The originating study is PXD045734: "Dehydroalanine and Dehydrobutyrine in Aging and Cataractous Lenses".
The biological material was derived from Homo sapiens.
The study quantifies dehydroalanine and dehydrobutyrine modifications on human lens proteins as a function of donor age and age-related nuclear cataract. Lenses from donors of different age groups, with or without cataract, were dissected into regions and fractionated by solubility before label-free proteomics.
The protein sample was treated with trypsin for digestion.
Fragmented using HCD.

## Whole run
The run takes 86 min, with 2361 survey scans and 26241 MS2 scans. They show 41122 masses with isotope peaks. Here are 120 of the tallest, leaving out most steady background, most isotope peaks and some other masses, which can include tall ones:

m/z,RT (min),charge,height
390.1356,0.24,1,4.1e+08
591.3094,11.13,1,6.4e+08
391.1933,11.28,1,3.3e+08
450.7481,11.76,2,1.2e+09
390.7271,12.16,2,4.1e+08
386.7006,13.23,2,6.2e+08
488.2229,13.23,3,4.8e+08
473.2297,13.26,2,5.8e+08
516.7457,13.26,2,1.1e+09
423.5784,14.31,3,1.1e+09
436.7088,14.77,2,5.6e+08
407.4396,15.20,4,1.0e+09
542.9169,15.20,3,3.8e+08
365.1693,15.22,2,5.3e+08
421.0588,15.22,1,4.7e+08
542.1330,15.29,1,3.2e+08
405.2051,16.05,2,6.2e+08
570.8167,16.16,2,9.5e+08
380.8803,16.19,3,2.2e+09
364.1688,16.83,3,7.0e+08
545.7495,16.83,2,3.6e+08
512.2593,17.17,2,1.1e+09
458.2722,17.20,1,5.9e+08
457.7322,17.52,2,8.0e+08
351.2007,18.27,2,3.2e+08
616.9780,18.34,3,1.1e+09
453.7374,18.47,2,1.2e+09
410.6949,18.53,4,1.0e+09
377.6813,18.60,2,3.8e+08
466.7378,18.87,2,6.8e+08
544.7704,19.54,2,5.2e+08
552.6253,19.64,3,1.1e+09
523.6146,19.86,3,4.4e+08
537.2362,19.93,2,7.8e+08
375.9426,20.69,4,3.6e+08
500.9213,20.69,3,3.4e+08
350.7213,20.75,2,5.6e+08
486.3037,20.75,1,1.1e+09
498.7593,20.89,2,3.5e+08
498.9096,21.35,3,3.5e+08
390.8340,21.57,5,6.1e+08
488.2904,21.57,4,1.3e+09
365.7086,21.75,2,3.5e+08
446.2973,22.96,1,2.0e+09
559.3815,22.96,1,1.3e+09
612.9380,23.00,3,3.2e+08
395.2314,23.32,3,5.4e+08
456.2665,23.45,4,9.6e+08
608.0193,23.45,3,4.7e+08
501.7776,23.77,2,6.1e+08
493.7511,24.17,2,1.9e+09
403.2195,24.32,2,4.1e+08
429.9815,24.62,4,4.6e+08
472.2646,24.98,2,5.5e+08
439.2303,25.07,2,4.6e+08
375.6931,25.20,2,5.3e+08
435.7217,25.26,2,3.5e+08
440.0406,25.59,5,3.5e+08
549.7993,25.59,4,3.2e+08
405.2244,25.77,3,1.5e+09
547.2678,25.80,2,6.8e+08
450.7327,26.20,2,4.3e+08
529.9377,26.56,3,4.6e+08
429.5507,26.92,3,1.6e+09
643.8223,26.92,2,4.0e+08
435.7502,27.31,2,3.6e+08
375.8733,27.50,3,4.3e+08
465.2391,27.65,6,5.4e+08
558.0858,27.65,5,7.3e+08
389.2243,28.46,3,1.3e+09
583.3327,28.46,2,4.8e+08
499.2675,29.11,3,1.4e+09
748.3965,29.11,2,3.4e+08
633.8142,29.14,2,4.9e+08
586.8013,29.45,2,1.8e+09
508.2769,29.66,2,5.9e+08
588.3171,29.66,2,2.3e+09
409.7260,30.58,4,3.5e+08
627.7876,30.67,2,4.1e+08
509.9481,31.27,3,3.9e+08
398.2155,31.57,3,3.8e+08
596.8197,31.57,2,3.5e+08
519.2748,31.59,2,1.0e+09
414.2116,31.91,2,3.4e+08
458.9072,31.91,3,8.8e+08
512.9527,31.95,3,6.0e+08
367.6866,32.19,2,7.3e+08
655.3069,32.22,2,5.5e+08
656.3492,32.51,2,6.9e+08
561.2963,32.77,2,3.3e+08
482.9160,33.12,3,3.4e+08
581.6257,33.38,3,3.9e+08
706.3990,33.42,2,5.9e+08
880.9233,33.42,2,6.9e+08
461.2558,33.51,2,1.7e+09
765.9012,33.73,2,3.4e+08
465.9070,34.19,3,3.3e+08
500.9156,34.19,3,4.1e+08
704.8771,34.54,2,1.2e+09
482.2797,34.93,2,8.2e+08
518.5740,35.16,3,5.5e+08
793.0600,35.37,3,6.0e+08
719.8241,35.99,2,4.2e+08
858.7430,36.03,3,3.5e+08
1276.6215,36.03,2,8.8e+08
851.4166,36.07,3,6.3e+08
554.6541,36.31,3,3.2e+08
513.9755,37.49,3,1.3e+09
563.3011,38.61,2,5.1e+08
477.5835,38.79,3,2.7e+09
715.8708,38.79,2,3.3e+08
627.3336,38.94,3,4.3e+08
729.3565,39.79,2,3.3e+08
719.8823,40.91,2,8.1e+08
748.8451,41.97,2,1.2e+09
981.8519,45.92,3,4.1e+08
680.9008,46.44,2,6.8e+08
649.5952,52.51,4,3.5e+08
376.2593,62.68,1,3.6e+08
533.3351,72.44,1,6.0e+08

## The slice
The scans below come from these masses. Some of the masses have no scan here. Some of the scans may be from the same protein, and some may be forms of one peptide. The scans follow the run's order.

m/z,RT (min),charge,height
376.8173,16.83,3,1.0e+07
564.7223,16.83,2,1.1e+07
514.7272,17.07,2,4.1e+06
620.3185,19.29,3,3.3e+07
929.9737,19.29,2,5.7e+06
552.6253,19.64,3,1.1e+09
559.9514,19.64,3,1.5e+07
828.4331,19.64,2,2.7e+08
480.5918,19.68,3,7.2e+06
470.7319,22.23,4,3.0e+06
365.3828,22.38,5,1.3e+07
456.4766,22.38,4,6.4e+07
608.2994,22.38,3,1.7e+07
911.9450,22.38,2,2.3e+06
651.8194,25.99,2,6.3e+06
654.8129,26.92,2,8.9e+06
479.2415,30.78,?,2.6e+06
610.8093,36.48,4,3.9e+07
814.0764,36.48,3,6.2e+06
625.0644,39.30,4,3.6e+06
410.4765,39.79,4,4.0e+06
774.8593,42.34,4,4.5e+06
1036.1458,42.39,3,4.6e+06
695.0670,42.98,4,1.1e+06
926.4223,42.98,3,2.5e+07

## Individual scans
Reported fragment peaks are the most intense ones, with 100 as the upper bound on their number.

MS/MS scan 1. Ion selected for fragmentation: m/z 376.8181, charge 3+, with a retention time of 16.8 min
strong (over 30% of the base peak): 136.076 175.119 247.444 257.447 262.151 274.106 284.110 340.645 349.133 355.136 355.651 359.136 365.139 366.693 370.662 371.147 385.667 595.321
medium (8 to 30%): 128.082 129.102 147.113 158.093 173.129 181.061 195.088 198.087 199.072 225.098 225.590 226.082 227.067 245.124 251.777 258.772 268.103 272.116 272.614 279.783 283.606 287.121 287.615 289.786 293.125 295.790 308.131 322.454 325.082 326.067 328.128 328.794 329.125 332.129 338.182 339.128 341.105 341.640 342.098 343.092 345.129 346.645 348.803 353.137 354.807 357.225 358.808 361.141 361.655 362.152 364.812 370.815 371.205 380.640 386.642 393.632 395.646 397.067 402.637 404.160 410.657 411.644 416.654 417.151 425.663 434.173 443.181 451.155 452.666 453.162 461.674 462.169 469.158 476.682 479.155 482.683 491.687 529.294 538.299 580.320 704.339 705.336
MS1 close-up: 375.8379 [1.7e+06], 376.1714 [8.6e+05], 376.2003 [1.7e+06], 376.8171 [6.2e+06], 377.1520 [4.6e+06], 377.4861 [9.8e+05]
Labelled peaks: y1 +R = 175.119, y2 +S = 262.151, y4 +YI = 538.299, y5 +G = 595.321, y6^2+ +H = 366.693, y7^2+ +D(ca) = 443.181, y7^3+ = 295.790, b3 +QDD(ca) = 397.067, y1-NH3 = 158.093, y2-NH3 = 245.124, y3-H2O = 357.225, y7-H2O^2+ = 434.173, y8-H2O^2+ = 491.687, b2-H2O = 226.082, b2-NH3 = 227.067, b8-NH3^2+ = 469.158, parent-H2O^3+ = 370.815, parent-NH3^3+ = 371.147, imm Y = 136.076
Proposed peptides: {"QDDHGYISR with a calcium ion in place of two protons (+37.947 Da); the site is not settled": "very likely, 90%"}
Protein: Alpha-crystallin A chain (CRYAA, P02489)

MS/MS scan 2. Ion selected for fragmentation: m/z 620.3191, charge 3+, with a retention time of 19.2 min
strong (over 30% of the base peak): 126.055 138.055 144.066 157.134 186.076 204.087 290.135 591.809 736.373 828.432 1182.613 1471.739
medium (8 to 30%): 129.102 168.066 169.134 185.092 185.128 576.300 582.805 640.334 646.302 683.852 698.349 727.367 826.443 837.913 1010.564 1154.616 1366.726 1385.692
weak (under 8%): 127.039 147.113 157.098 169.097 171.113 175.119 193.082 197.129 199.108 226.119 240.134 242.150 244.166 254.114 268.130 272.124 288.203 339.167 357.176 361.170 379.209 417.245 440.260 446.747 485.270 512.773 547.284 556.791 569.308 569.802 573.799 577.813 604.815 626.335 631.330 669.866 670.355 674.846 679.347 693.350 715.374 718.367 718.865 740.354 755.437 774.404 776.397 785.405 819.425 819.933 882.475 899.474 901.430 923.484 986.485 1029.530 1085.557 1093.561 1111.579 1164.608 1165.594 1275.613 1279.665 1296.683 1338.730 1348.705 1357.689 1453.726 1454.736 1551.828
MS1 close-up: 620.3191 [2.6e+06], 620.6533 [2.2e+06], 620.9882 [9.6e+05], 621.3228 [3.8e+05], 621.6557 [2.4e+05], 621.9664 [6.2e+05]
Labelled peaks: y2 +SS = 193.082, y3 +P = 290.135, y4 +A = 361.170, y7 +PTS = 646.302, y8 +K = 774.404, y12 = 1275.613, y14 +PV = 1471.739, y14^2+ = 736.373, b2 +AI = 185.128, b8 = 882.475, b9 +K = 1010.564, b13 = 1366.726, y3-H2O = 272.124, y14-H2O = 1453.726, y14-H2O^2+ = 727.367, b13-H2O = 1348.705, a2 = 157.134, a13 = 1338.730, oxonium HexNAc fragment = 138.055, oxonium HexNAc fragment = 144.066, oxonium HexNAc-2H2O = 168.066, oxonium HexNAc-H2O = 186.076, oxonium HexNAc = 204.087, Y0^2+ = 828.432, PS-CO internal = 157.098, AP internal = 169.097, PV-CO internal = 169.134, PT-CO internal = 171.113, PS internal = 185.092, PV internal = 197.129, PT internal = 199.108, PTSA internal = 357.176, PVSR internal = 440.260, PVSRE internal = 569.308, PVSREE internal = 698.349, y14-H2O isotope = 1454.736
Proposed peptides: {"AIPVSREEKPTSAPSS with O-linked sugar of composition HexNAc1 (+203.079 Da); the site is not settled": "very likely, 90%"}
Protein: Alpha-crystallin A chain (CRYAA, P02489)

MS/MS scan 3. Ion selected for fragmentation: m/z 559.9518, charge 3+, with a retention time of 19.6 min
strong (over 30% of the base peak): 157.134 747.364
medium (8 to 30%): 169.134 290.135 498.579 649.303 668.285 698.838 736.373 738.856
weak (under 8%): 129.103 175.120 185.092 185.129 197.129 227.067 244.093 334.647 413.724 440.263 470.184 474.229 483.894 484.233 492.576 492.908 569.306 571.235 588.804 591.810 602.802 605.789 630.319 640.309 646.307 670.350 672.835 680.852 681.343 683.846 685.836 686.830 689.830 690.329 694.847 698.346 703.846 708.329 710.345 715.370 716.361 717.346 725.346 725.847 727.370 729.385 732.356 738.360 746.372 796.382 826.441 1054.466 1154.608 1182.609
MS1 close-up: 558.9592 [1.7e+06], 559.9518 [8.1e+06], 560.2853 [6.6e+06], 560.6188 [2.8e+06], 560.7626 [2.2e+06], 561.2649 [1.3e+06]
Labelled peaks: no ion series assigned
Proposed peptides: unknown

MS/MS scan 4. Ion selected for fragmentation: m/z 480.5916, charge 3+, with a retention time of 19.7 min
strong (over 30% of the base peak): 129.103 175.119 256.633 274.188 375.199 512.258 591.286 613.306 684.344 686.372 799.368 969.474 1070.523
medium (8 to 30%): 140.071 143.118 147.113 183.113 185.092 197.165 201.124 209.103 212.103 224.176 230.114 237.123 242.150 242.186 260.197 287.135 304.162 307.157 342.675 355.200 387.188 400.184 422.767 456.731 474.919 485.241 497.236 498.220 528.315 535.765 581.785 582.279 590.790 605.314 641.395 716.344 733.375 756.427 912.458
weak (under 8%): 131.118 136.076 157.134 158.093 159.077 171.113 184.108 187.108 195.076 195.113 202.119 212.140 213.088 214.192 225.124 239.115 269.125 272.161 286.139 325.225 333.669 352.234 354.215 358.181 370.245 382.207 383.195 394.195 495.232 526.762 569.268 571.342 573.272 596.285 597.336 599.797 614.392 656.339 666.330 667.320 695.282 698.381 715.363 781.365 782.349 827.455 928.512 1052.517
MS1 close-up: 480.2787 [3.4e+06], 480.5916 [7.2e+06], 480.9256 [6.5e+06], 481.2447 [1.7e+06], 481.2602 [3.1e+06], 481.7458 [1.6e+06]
Labelled peaks: y1 +R = 175.119, y2 +E = 304.162, y3 +A = 375.199, y4 +H = 512.258, y4^2+ = 256.633, y5 +T = 613.306, y5^2+ = 307.157, y6 +A = 684.344, y6^2+ = 342.675, y7 +D = 799.368, y7^2+ = 400.184, y8 +L = 912.458, y8^2+ = 456.731, y9 +G = 969.474, y9^2+ = 485.241, y10 +T = 1070.523, y10^2+ = 535.765, y11^2+ +Q = 599.797, y12^2+ +I = 656.339, b2 +KI = 242.186, b3 +Q = 370.245, b5 +TG = 528.315, b6 +L = 641.395, b7 +D = 756.427, b8 +A = 827.455, b9 +T = 928.512, y1-NH3 = 158.093, y2-NH3 = 287.135, y4-NH3 = 495.232, y5-NH3 = 596.285, y6-H2O = 666.330, y6-NH3 = 667.320, y6-H2O^2+ = 333.669, y7-H2O = 781.365, y7-NH3 = 782.349, y10-H2O = 1052.517, y10-H2O^2+ = 526.762, y11-H2O^2+ = 590.790, y11-NH3^2+ = 591.286, b2-H2O = 224.176, b3-H2O = 352.234, a2 = 214.192, parent-NH3^3+ = 474.919, GL-CO internal = 143.118, TG internal = 159.077, GL internal = 171.113, QT-CO internal = 202.119, HA internal = 209.103, QT-H2O internal = 212.103, QT internal = 230.114, TH internal = 239.115, IQ internal = 242.150, TGL internal = 272.161, GLD internal = 286.139, TGLD internal = 387.188
Proposed peptides: {"KIQTGLDATHAER": "near certain, 99%"}
Protein: Alpha-crystallin A chain (CRYAA, P02489)

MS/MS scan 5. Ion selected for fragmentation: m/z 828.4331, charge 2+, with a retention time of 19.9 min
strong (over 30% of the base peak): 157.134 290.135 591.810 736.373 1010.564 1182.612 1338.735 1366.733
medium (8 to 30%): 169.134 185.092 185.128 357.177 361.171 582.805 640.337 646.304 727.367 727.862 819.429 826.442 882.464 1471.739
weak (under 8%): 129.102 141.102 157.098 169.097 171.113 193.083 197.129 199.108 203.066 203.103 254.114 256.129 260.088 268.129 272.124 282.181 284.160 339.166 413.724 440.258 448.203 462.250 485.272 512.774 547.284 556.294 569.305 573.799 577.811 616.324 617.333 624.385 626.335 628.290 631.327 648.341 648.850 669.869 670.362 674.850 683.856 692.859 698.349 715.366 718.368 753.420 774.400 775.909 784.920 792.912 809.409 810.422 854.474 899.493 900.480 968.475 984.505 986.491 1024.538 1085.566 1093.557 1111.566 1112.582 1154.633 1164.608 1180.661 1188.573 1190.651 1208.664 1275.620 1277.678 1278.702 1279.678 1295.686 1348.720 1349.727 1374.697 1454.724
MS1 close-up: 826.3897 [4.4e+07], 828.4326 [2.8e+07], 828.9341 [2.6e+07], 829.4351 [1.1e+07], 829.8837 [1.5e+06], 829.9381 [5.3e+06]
Labelled peaks: y2 +SS = 193.083, y3 +P = 290.135, y4 +A = 361.171, y5 +S = 448.203, y7 +PT = 646.304, y8 +K = 774.400, y11 +REE = 1188.573, y12 +S = 1275.620, y13 +V = 1374.697, y14 +P = 1471.739, y14^2+ = 736.373, y15^2+ +I = 792.912, b2 +AI = 185.128, b3 +P = 282.181, b6 +VSR = 624.385, b7 +E = 753.420, b8 +E = 882.464, b9 +K = 1010.564, b11 +PT = 1208.664, b12 +S = 1295.686, b13 +A = 1366.733, b15^2+ +PS = 775.909, y3-H2O = 272.124, y7-H2O = 628.290, y14-NH3 = 1454.724, y14-H2O^2+ = 727.367, y14-NH3^2+ = 727.862, b11-H2O = 1190.651, b12-H2O = 1277.678, b13-H2O = 1348.720, a2 = 157.134, a8 = 854.474, a11 = 1180.661, a13 = 1338.735, parent-H2O^2+ = 819.429, AP-CO internal = 141.102, PS-CO internal = 157.098, AP internal = 169.097, PV-CO internal = 169.134, PT-CO internal = 171.113, PS internal = 185.092, PV internal = 197.129, PT internal = 199.108, SAP internal = 256.129, PVS internal = 284.160, PTSA internal = 357.177, PVSR internal = 440.258, PVSRE internal = 569.305, PVSREE internal = 698.349, b13-H2O isotope = 1349.727
Proposed peptides: {"AIPVSREEKPTSAPSS": "near certain, 99%"}
Protein: Alpha-crystallin A chain (CRYAA, P02489)

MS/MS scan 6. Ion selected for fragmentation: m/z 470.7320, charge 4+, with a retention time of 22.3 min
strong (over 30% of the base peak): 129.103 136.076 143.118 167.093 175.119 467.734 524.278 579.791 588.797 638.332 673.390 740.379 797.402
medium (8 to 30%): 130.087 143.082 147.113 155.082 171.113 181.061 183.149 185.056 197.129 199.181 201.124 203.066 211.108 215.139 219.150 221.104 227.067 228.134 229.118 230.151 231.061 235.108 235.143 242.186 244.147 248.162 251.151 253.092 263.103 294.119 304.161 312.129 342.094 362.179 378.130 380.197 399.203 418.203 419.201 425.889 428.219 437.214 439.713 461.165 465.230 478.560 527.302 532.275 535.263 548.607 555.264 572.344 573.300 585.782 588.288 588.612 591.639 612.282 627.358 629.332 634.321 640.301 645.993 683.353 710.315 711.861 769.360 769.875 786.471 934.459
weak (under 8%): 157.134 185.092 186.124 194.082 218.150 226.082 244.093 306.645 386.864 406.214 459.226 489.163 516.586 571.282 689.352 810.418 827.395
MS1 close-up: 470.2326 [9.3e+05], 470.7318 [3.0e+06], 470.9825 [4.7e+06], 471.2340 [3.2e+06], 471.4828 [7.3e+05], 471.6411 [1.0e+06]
Labelled peaks: y1 +R = 175.119, y2 +E = 304.161, y3 +N = 418.203, y4 +H(cam) = 612.282, y4^2+ = 306.645, y5 +K = 740.379, y6 +G = 797.402, y6^2+ = 399.203, y7 +H = 934.459, y7^2+ = 467.734, y8^2+ +I = 524.278, y9^2+ +E = 588.797, y10^2+ +V = 638.332, y10^3+ = 425.889, y11^2+ +F = 711.861, b2 +VQ = 228.134, y5-NH3^2+ = 362.179, y7-NH3^2+ = 459.226, y9-H2O^2+ = 579.791, y10-H2O^2+ = 629.332, b2-NH3 = 211.108, DDF internal = 378.130, EIHG internal = 437.214
Proposed peptides: {"VQDDFVEIHGKH(cam)NER": "very likely, 85%"}
Protein: Alpha-crystallin A chain (CRYAA, P02489)

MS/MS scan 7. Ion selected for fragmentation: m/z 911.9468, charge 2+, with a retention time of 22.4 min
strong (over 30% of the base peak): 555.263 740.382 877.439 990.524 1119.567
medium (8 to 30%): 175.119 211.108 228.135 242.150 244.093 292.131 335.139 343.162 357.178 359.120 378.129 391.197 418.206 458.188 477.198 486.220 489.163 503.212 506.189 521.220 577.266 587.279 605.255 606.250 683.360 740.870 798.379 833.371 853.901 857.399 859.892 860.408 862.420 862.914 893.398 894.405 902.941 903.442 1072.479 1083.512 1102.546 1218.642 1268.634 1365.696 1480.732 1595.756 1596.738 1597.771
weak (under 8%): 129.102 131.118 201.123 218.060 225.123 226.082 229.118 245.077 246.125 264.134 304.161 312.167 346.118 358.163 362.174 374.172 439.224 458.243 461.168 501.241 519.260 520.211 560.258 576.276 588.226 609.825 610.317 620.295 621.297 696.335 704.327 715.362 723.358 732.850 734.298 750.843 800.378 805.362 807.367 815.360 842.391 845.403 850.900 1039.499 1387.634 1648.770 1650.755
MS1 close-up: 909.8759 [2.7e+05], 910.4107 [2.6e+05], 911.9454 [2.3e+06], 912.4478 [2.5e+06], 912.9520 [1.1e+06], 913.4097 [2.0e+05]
Against scan 6, the neutral mass is about 57.02 Da lighter. Recurring here: that scan's b2, y1, y2 and y3. Moved by the same mass, divided by the ion's charge: that scan's y4 to 555.263, y5 to 683.360, y6 to 740.382, y7 to 877.439, y7^2+ to 439.224.
Labelled peaks: y1 +R = 175.119, y2 +E = 304.161, y3 +N = 418.206, y4 +H = 555.263, y5 +K = 683.360, y6 +G = 740.382, y7 +H = 877.439, y7^2+ = 439.224, y8 +I = 990.524, y9 +E = 1119.567, y10 +V = 1218.642, y10^2+ = 609.825, y11 +F = 1365.696, y12 +D = 1480.732, y12^2+ = 740.870, y13 +D = 1595.756, y13^2+ = 798.379, y14^2+ +Q = 862.420, b2 +VQ = 228.135, b3 +D = 343.162, b4 +D = 458.188, b5 +F = 605.255, b6 +V = 704.327, b7 +E = 833.371, b9 +IH = 1083.512, b11 +GK = 1268.634, b14 +HNE = 1648.770, y6-NH3 = 723.358, y7-NH3 = 860.408, y9-NH3 = 1102.546, y14-NH3^2+ = 853.901, b2-NH3 = 211.108, b5-NH3 = 588.226, b7-H2O = 815.360, a5 = 577.266, parent-H2O^2+ = 902.941, parent-NH3^2+ = 903.442, VE-CO internal = 201.123, VE internal = 229.118, QD internal = 244.093, QDD internal = 359.120, DFV internal = 362.174, DDF internal = 378.129, DDFV internal = 477.198, QDDF internal = 506.189, y14^2+ isotope = 862.914
Proposed peptides: {"VQDDFVEIHGKHNER": "near certain, 99%"}
Protein: Alpha-crystallin A chain (CRYAA, P02489)

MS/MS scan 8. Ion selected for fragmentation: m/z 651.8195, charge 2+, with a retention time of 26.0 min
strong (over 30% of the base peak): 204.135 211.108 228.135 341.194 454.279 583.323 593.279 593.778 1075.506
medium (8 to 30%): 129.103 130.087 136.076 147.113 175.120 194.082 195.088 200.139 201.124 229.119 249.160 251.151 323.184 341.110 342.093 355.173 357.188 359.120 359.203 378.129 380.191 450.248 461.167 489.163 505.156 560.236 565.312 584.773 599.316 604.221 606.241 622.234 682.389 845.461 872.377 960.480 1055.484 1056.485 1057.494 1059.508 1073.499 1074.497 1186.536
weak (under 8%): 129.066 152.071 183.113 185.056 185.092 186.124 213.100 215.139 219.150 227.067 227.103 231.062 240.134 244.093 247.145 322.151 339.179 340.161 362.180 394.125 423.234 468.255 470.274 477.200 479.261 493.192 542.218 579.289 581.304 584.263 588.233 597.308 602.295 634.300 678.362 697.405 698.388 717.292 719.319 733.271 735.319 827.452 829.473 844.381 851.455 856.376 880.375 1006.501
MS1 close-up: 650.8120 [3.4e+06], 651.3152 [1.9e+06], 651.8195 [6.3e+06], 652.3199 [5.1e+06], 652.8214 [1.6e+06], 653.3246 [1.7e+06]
Labelled peaks: y1 +K = 147.113, y2 +G = 204.135, y3 +H(ox) = 357.188, y4 +I = 470.274, y5 +E = 599.316, y6 +V = 698.388, y7 +F = 845.461, y7^2+ = 423.234, y8 +D = 960.480, y9 +D = 1075.506, b2 +VQ = 228.135, y1-H2O = 129.103, y1-NH3 = 130.087, y2-H2O = 186.124, y3-H2O = 339.179, y3-NH3 = 340.161, y5-H2O = 581.304, y9-H2O = 1057.494, y10-NH3 = 1186.536, y10-H2O^2+ = 593.279, y10-NH3^2+ = 593.778, b2-NH3 = 211.108, b5-NH3 = 588.233, a2 = 200.139, QDD internal = 359.120, DDF internal = 378.129, DDFV internal = 477.200
Proposed peptides: {"VQDDFVEIH(ox)GK": "toss-up, 45%"}
Protein: Alpha-crystallin A chain (CRYAA, P02489), if the peptide is right

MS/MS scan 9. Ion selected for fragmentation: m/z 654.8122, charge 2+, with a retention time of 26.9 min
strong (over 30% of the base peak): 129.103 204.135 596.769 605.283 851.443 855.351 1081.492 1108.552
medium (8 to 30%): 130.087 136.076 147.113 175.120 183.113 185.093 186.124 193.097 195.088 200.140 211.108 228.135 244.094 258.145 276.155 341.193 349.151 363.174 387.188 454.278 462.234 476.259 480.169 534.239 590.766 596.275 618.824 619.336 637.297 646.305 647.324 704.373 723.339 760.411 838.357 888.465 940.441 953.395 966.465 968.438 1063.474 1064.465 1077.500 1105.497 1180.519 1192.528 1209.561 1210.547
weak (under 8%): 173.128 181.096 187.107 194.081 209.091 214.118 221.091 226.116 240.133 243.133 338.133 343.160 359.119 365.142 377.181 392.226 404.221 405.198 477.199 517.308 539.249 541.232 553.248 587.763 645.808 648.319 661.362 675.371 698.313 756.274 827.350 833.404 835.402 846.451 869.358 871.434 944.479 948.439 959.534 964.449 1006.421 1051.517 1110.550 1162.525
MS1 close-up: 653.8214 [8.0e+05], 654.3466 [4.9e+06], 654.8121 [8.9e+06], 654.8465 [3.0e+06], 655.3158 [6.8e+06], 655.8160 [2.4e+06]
Against scan 7, this peptide measures about 514.27 Da lighter. The peaks in common include scan 7's b2 and b3. Moved by the same mass, divided by the ion's charge: that scan's y12 to 966.465 (y8 here), y13 to 1081.492 (y9 here), y14^2+ to 605.283 (y10^2+ here).
Labelled peaks: y1 +K = 147.113, y2 +G = 204.135, y3 +H = 341.193, y4 +I = 454.278, y8 = 966.465, y9 +D = 1081.492, y10 +Q = 1209.561, y10^2+ = 605.283, b2 +VQ = 228.135, b3 +D = 343.160, b4 +D(na) = 480.169, b7 +FVE = 855.351, b8 +I = 968.438, b9 +H = 1105.497, b9^2+ = 553.248, b10 +G = 1162.525, y1-H2O = 129.103, y1-NH3 = 130.087, y2-H2O = 186.124, y2-NH3 = 187.107, y9-H2O = 1063.474, y9-NH3 = 1064.465, y10-NH3 = 1192.528, y10-H2O^2+ = 596.275, y10-NH3^2+ = 596.769, b2-NH3 = 211.108, a2 = 200.140, a7 = 827.350, a8 = 940.441, a9 = 1077.500, parent-H2O^2+ = 645.808, parent-NH3^2+ = 646.305, HG internal = 195.088, EI internal = 243.133, QD internal = 244.094
Proposed peptides: {"VQDDFVEIHGK and a sodium ion in place of a proton (+21.982 Da), position not fixed by the fragments": "very likely, 90%"}
Protein: Alpha-crystallin A chain (CRYAA, P02489)

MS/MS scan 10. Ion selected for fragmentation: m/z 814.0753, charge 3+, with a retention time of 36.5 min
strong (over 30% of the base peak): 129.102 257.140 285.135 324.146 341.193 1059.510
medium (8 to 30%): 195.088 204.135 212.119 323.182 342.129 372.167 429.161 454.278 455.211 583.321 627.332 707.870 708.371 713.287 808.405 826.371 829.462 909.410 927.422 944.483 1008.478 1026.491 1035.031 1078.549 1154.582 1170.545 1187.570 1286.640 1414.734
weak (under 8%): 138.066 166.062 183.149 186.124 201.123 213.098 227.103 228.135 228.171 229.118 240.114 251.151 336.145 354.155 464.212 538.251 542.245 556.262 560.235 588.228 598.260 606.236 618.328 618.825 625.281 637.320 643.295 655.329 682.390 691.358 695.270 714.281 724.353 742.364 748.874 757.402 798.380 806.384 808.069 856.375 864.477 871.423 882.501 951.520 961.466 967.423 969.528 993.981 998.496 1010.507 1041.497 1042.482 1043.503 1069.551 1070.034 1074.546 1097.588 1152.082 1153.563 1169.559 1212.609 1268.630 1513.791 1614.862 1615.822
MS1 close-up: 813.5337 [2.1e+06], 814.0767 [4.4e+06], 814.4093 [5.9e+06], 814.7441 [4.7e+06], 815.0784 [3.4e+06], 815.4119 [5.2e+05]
Compared with scan 9, this peptide measures about 1131.59 Da heavier. The peaks in common include that scan's y2, y3 and y4.
Labelled peaks: y2 +GK = 204.135, y3 +H = 341.193, y4 +I = 454.278, y5 +E = 583.321, y6 +V = 682.390, y7 +F = 829.462, y8 +D = 944.483, y9 +D = 1059.510, y10 +Q = 1187.570, y11 +V = 1286.640, y12 +K = 1414.734, y12^2+ = 707.870, y13 +V = 1513.791, y13^2+ = 757.402, y14 +T = 1614.862, y15^2+ +L = 864.477, y18^2+ +PED = 1035.031, y19^2+ +S = 1078.549, y20^2+ +F = 1152.082, b2 +HF = 285.135, b3 +S = 372.167, b5 +PE = 598.260, b6 +D = 713.287, b7 +L = 826.371, b8 +T = 927.422, b8^2+ = 464.212, b9 +V = 1026.491, b10 +K = 1154.582, b11^2+ +V = 627.332, b12^2+ +Q = 691.358, b13^2+ +D = 748.874, b14^2+ +D = 806.384, b17^2+ +FVE = 993.981, y1-H2O = 129.102, y2-H2O = 186.124, y3-H2O = 323.182, y9-H2O = 1041.497, y9-NH3 = 1042.482, y10-H2O = 1169.559, y10-NH3 = 1170.545, y11-H2O = 1268.630, y19-H2O^2+ = 1069.551, y19-NH3^2+ = 1070.034, b3-H2O = 354.155, b8-H2O = 909.410, b8-H2O^2+ = 455.211, b9-H2O = 1008.478, b11-H2O^2+ = 618.328, b11-NH3^2+ = 618.825, a2 = 257.140, a7 = 798.380, a9 = 998.496, parent-H2O^3+ = 808.069, parent-NH3^3+ = 808.405, HG internal = 195.088, TV internal = 201.123, PE internal = 227.103, VQ internal = 228.135, VK internal = 228.171, DL internal = 229.118, IH internal = 251.151, PED internal = 342.129, SPED internal = 429.161, PEDLT internal = 556.262, PEDLTV internal = 655.329, y12^2+ isotope = 708.371
Proposed peptides: {"HFSPEDLTVKVQDDFVEIHGK": "near certain, 99%"}
Protein: Alpha-crystallin A chain (CRYAA, P02489)

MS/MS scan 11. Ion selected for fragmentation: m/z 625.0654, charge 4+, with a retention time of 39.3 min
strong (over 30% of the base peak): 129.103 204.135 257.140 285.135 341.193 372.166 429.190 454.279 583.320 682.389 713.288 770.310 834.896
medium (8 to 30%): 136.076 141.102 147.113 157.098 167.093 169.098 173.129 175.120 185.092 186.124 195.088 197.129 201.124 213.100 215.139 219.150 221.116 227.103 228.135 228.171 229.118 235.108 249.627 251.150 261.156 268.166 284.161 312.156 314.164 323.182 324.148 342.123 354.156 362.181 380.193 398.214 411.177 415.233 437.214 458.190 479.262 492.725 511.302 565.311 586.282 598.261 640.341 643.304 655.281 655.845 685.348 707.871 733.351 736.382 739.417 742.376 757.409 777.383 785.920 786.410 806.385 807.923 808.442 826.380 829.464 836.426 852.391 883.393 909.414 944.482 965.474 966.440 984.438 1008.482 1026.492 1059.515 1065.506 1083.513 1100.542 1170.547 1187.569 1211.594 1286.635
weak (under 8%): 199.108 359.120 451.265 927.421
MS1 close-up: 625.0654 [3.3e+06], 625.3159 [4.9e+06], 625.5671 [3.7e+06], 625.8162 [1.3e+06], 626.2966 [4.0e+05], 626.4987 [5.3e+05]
Labelled peaks: y1 +K = 147.113, y2 +G = 204.135, y3 +H = 341.193, y4 +I = 454.279, y5 +E = 583.320, y6 +V = 682.389, y6^3+ = 228.135, y7 +F = 829.464, y7^2+ = 415.233, y8 +D = 944.482, y9 +D = 1059.515, y10 +Q = 1187.569, y11 +V = 1286.635, y12^2+ +K = 707.871, y13^2+ +V = 757.409, y14^2+ +T = 807.923, b2 +HF = 285.135, b3 +S = 372.166, b5 +PE(cam) = 655.281, b6 +D = 770.310, b7 +L = 883.393, b8 +T = 984.438, b8^2+ = 492.725, b9 +V = 1083.513, b10 +K = 1211.594, b11^2+ +V = 655.845, b13^2+ +QD = 777.383, b14^2+ +D = 834.896, y1-H2O = 129.103, y2-H2O = 186.124, y3-H2O = 323.182, y5-H2O = 565.311, y10-NH3 = 1170.547, b3-H2O = 354.156, b8-H2O = 966.440, b9-H2O = 1065.506, b14-NH3^2+ = 826.380, a2 = 257.140, SP-CO internal = 157.098, HG-CO internal = 167.093, TV-CO internal = 173.129, SP internal = 185.092, HG internal = 195.088, LT-H2O internal = 197.129, TV internal = 201.124, LT internal = 215.139, VK internal = 228.171, DL internal = 229.118, FS internal = 235.108, IH internal = 251.150, QDD internal = 359.120, EIH-H2O internal = 362.181, EIH internal = 380.193, EIHG internal = 437.214, VQDD internal = 458.190, VEIH internal = 479.262
Proposed peptides: {"HFSPE(cam)DLTVKVQDDFVEIHGK": "long shot, 15%", "HFSPED(cam)LTVKVQDDFVEIHGK": "long shot, 15%", "(cam)-HFSPEDLTVKVQDDFVEIHGK": "long shot, 15%", "H(cam)FSPEDLTVKVQDDFVEIHGK": "long shot, 5%"}
Protein: Alpha-crystallin A chain (CRYAA, P02489), if the peptide is right

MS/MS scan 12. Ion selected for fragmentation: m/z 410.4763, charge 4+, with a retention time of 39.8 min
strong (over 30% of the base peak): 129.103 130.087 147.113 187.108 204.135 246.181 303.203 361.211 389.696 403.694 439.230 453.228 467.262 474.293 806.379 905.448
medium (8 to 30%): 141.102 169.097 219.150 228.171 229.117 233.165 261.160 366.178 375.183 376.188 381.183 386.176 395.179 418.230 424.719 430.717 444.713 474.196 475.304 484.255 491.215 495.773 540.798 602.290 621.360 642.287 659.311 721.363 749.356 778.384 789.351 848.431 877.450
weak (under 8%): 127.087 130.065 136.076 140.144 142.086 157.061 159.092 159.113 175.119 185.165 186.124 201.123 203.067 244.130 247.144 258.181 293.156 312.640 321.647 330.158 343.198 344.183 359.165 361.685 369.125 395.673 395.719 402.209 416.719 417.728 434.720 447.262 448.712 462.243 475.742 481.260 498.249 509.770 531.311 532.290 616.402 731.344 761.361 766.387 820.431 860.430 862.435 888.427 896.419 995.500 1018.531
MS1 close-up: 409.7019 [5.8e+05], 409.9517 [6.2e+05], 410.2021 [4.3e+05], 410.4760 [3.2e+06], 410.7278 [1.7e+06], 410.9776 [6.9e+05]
Labelled peaks: y1 +K = 147.113, y2 +V = 246.181, y3 +D = 361.211, y4 +L = 474.293, y5 +F = 621.360, b2 +SD = 203.067, b3 +R = 359.165, b4 +D = 474.196, b5 +K(cam) = 659.311, b5^2+ = 330.158, b6 +F = 806.379, b6^2+ = 403.694, b7 +V = 905.448, b7^2+ = 453.228, b8 +I = 1018.531, b8^2+ = 509.770, y1-H2O = 129.103, y1-NH3 = 130.087, y2-H2O = 228.171, y3-H2O = 343.198, y3-NH3 = 344.183, b5-NH3 = 642.287, b5-NH3^2+ = 321.647, b6-NH3 = 789.351, b6-NH3^2+ = 395.179, b7-NH3 = 888.427, b7-NH3^2+ = 444.713, a6 = 778.384, a7 = 877.450, LD-CO internal = 201.123, FV-CO internal = 219.150, LD internal = 229.117, IF-CO internal = 233.165, FV internal = 247.144, IF internal = 261.160, FLD internal = 376.188
Proposed peptides: {"SDRDK(cam)FVIFLDVK": "likely, 65%"}
Protein: Alpha-crystallin A chain (CRYAA, P02489), if the peptide is right

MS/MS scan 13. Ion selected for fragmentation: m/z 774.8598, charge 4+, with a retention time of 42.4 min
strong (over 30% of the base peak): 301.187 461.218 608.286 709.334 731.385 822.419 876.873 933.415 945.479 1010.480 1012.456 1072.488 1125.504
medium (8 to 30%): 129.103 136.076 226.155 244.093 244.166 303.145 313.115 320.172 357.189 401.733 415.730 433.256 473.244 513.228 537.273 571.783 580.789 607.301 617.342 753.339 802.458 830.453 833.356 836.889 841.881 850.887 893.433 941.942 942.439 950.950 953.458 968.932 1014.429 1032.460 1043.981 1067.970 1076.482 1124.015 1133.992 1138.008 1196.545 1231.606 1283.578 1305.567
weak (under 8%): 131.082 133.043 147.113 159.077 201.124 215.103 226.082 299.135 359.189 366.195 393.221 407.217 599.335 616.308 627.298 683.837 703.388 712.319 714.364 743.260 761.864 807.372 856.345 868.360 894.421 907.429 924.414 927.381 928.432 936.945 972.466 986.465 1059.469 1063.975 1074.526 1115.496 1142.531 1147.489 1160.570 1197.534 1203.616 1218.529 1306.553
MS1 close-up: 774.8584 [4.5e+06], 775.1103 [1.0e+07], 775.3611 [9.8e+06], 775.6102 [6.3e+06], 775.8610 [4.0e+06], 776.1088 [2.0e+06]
Labelled peaks: no ion series assigned
Proposed peptides: unknown

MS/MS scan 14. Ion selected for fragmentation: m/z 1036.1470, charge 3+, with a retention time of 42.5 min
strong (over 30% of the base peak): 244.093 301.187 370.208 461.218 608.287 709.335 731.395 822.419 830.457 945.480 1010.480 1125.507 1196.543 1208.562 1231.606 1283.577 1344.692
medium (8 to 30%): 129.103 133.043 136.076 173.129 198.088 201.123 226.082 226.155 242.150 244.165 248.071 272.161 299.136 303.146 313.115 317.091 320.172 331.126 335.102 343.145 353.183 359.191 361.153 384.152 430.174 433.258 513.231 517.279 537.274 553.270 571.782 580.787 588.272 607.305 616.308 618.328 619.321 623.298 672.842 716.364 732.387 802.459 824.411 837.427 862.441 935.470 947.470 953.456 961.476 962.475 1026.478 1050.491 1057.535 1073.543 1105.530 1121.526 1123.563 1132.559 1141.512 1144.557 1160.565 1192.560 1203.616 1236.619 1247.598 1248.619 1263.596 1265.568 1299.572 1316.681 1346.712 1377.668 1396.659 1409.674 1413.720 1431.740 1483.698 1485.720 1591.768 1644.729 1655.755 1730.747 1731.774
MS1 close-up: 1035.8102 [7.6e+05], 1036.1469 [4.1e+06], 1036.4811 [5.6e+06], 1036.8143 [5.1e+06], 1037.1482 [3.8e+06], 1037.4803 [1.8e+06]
Labelled peaks: no ion series assigned
Proposed peptides: unidentified

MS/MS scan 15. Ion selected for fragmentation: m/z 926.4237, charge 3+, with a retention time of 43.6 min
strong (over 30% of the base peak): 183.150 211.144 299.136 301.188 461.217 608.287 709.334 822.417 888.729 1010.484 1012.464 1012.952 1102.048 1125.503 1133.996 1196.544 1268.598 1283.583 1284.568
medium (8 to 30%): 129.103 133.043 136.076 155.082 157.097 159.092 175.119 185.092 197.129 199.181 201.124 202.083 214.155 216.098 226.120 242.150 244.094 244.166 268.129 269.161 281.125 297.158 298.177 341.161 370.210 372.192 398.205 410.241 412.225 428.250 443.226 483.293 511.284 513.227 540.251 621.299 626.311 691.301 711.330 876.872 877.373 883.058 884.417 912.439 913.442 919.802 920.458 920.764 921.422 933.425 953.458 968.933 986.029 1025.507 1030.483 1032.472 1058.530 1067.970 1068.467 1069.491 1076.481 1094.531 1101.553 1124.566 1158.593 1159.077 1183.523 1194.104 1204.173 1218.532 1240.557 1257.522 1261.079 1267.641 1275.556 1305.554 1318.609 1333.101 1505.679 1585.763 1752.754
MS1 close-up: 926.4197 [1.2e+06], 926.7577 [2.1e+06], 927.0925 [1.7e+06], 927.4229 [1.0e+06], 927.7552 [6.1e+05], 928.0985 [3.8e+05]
Labelled peaks: y2 +PK = 244.166, y3 +G = 301.188, y4 +C(cam) = 461.217, y5 +F = 608.287, y6 +T = 709.334, y7 +L = 822.417, y8 +M = 953.458, y9 +G = 1010.484, y11 +AD(na) = 1218.532, y12 +S = 1305.554, y14 +SL = 1505.679, y16 +SC(cam) = 1752.754, y16^2+ = 876.872, y17^2+ +L = 933.425, y18^2+ +A = 968.933, y19^2+ +S = 1012.464, y20^2+ +Q = 1076.481, y21^2+ +D = 1133.996, y22^2+ +V = 1183.523, y23^2+ +N = 1240.557, y25^3+ +PS = 888.729, b2 +LP = 211.144, b3 +S = 298.177, b4 +N = 412.225, b5 +V = 511.284, b6 +D = 626.311, b9 +QSA = 912.439, y1-H2O = 129.103, y20-NH3^2+ = 1067.970, y24-NH3^2+ = 1275.556, b11-H2O = 1094.531, a2 = 183.150, a5 = 483.293, parent-NH3^3+ = 920.764, PSN-H2O internal = 281.125, PSN internal = 299.136, PSNV internal = 398.205, PSNVD internal = 513.227, imm C(cam) = 133.043, y16^2+ isotope = 877.373, b9 isotope = 913.442, y20-NH3^2+ isotope = 1068.467
Proposed peptides: {"LPSNVDQSALSC(cam)SLSADGMLTFC(cam)GPK, carrying a sodium ion in place of a proton (+21.982 Da) at an undetermined site": "very likely, 90%"}
Protein: Alpha-crystallin A chain (CRYAA, P02489)

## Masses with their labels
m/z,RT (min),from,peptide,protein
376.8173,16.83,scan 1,"QDDHGYISR plus a calcium ion in place of two protons (+37.947 Da), site not determined",CRYAA
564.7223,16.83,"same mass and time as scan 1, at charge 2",QDDHGYISR with a calcium ion in place of two protons (+37.947 Da); the site is not settled,CRYAA
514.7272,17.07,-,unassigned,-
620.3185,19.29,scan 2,AIPVSREEKPTSAPSS with O-linked sugar of composition HexNAc1 (+203.079 Da); the site is not settled,CRYAA
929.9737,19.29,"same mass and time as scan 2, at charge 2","AIPVSREEKPTSAPSS, carrying O-linked sugar of composition HexNAc1 (+203.079 Da) at an undetermined site",CRYAA
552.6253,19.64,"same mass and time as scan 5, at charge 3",AIPVSREEKPTSAPSS,CRYAA
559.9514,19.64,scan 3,unassigned,-
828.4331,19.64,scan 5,AIPVSREEKPTSAPSS,CRYAA
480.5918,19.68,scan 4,KIQTGLDATHAER,CRYAA
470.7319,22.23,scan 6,VQDDFVEIHGKH(cam)NER,CRYAA
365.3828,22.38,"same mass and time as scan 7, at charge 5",VQDDFVEIHGKHNER,CRYAA
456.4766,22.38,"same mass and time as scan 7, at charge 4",VQDDFVEIHGKHNER,CRYAA
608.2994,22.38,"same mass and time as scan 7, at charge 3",VQDDFVEIHGKHNER,CRYAA
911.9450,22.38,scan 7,VQDDFVEIHGKHNER,CRYAA
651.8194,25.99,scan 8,VQDDFVEIH(ox)GK (only a guess),"CRYAA, if the peptide is right"
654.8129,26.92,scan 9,"VQDDFVEIHGK, carrying a sodium ion in place of a proton (+21.982 Da) at an undetermined site",CRYAA
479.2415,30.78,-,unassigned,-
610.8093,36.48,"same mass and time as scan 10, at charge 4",HFSPEDLTVKVQDDFVEIHGK,CRYAA
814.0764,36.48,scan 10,HFSPEDLTVKVQDDFVEIHGK,CRYAA
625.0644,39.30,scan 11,HFSPE(cam)DLTVKVQDDFVEIHGK (only a guess),"CRYAA, if the peptide is right"
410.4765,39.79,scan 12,SDRDK(cam)FVIFLDVK (uncertain),"CRYAA, if the peptide is right"
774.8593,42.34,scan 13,unassigned,-
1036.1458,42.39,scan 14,unassigned,-
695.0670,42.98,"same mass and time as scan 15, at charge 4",LPSNVDQSALSC(cam)SLSADGMLTFC(cam)GPK with a sodium ion in place of a proton (+21.982 Da); the site is not settled,CRYAA
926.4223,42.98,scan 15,"LPSNVDQSALSC(cam)SLSADGMLTFC(cam)GPK and a sodium ion in place of a proton (+21.982 Da), position not fixed by the fragments",CRYAA

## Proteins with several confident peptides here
- Scans 1, 2, 4, 5, 6, 7, 9, 10 and 15: 7 peptides of Alpha-crystallin A chain (CRYAA, P02489). These scans cover residues 79-112 and 120-173 of its 173 residues. Scans 8, 11 and 12 may belong here too.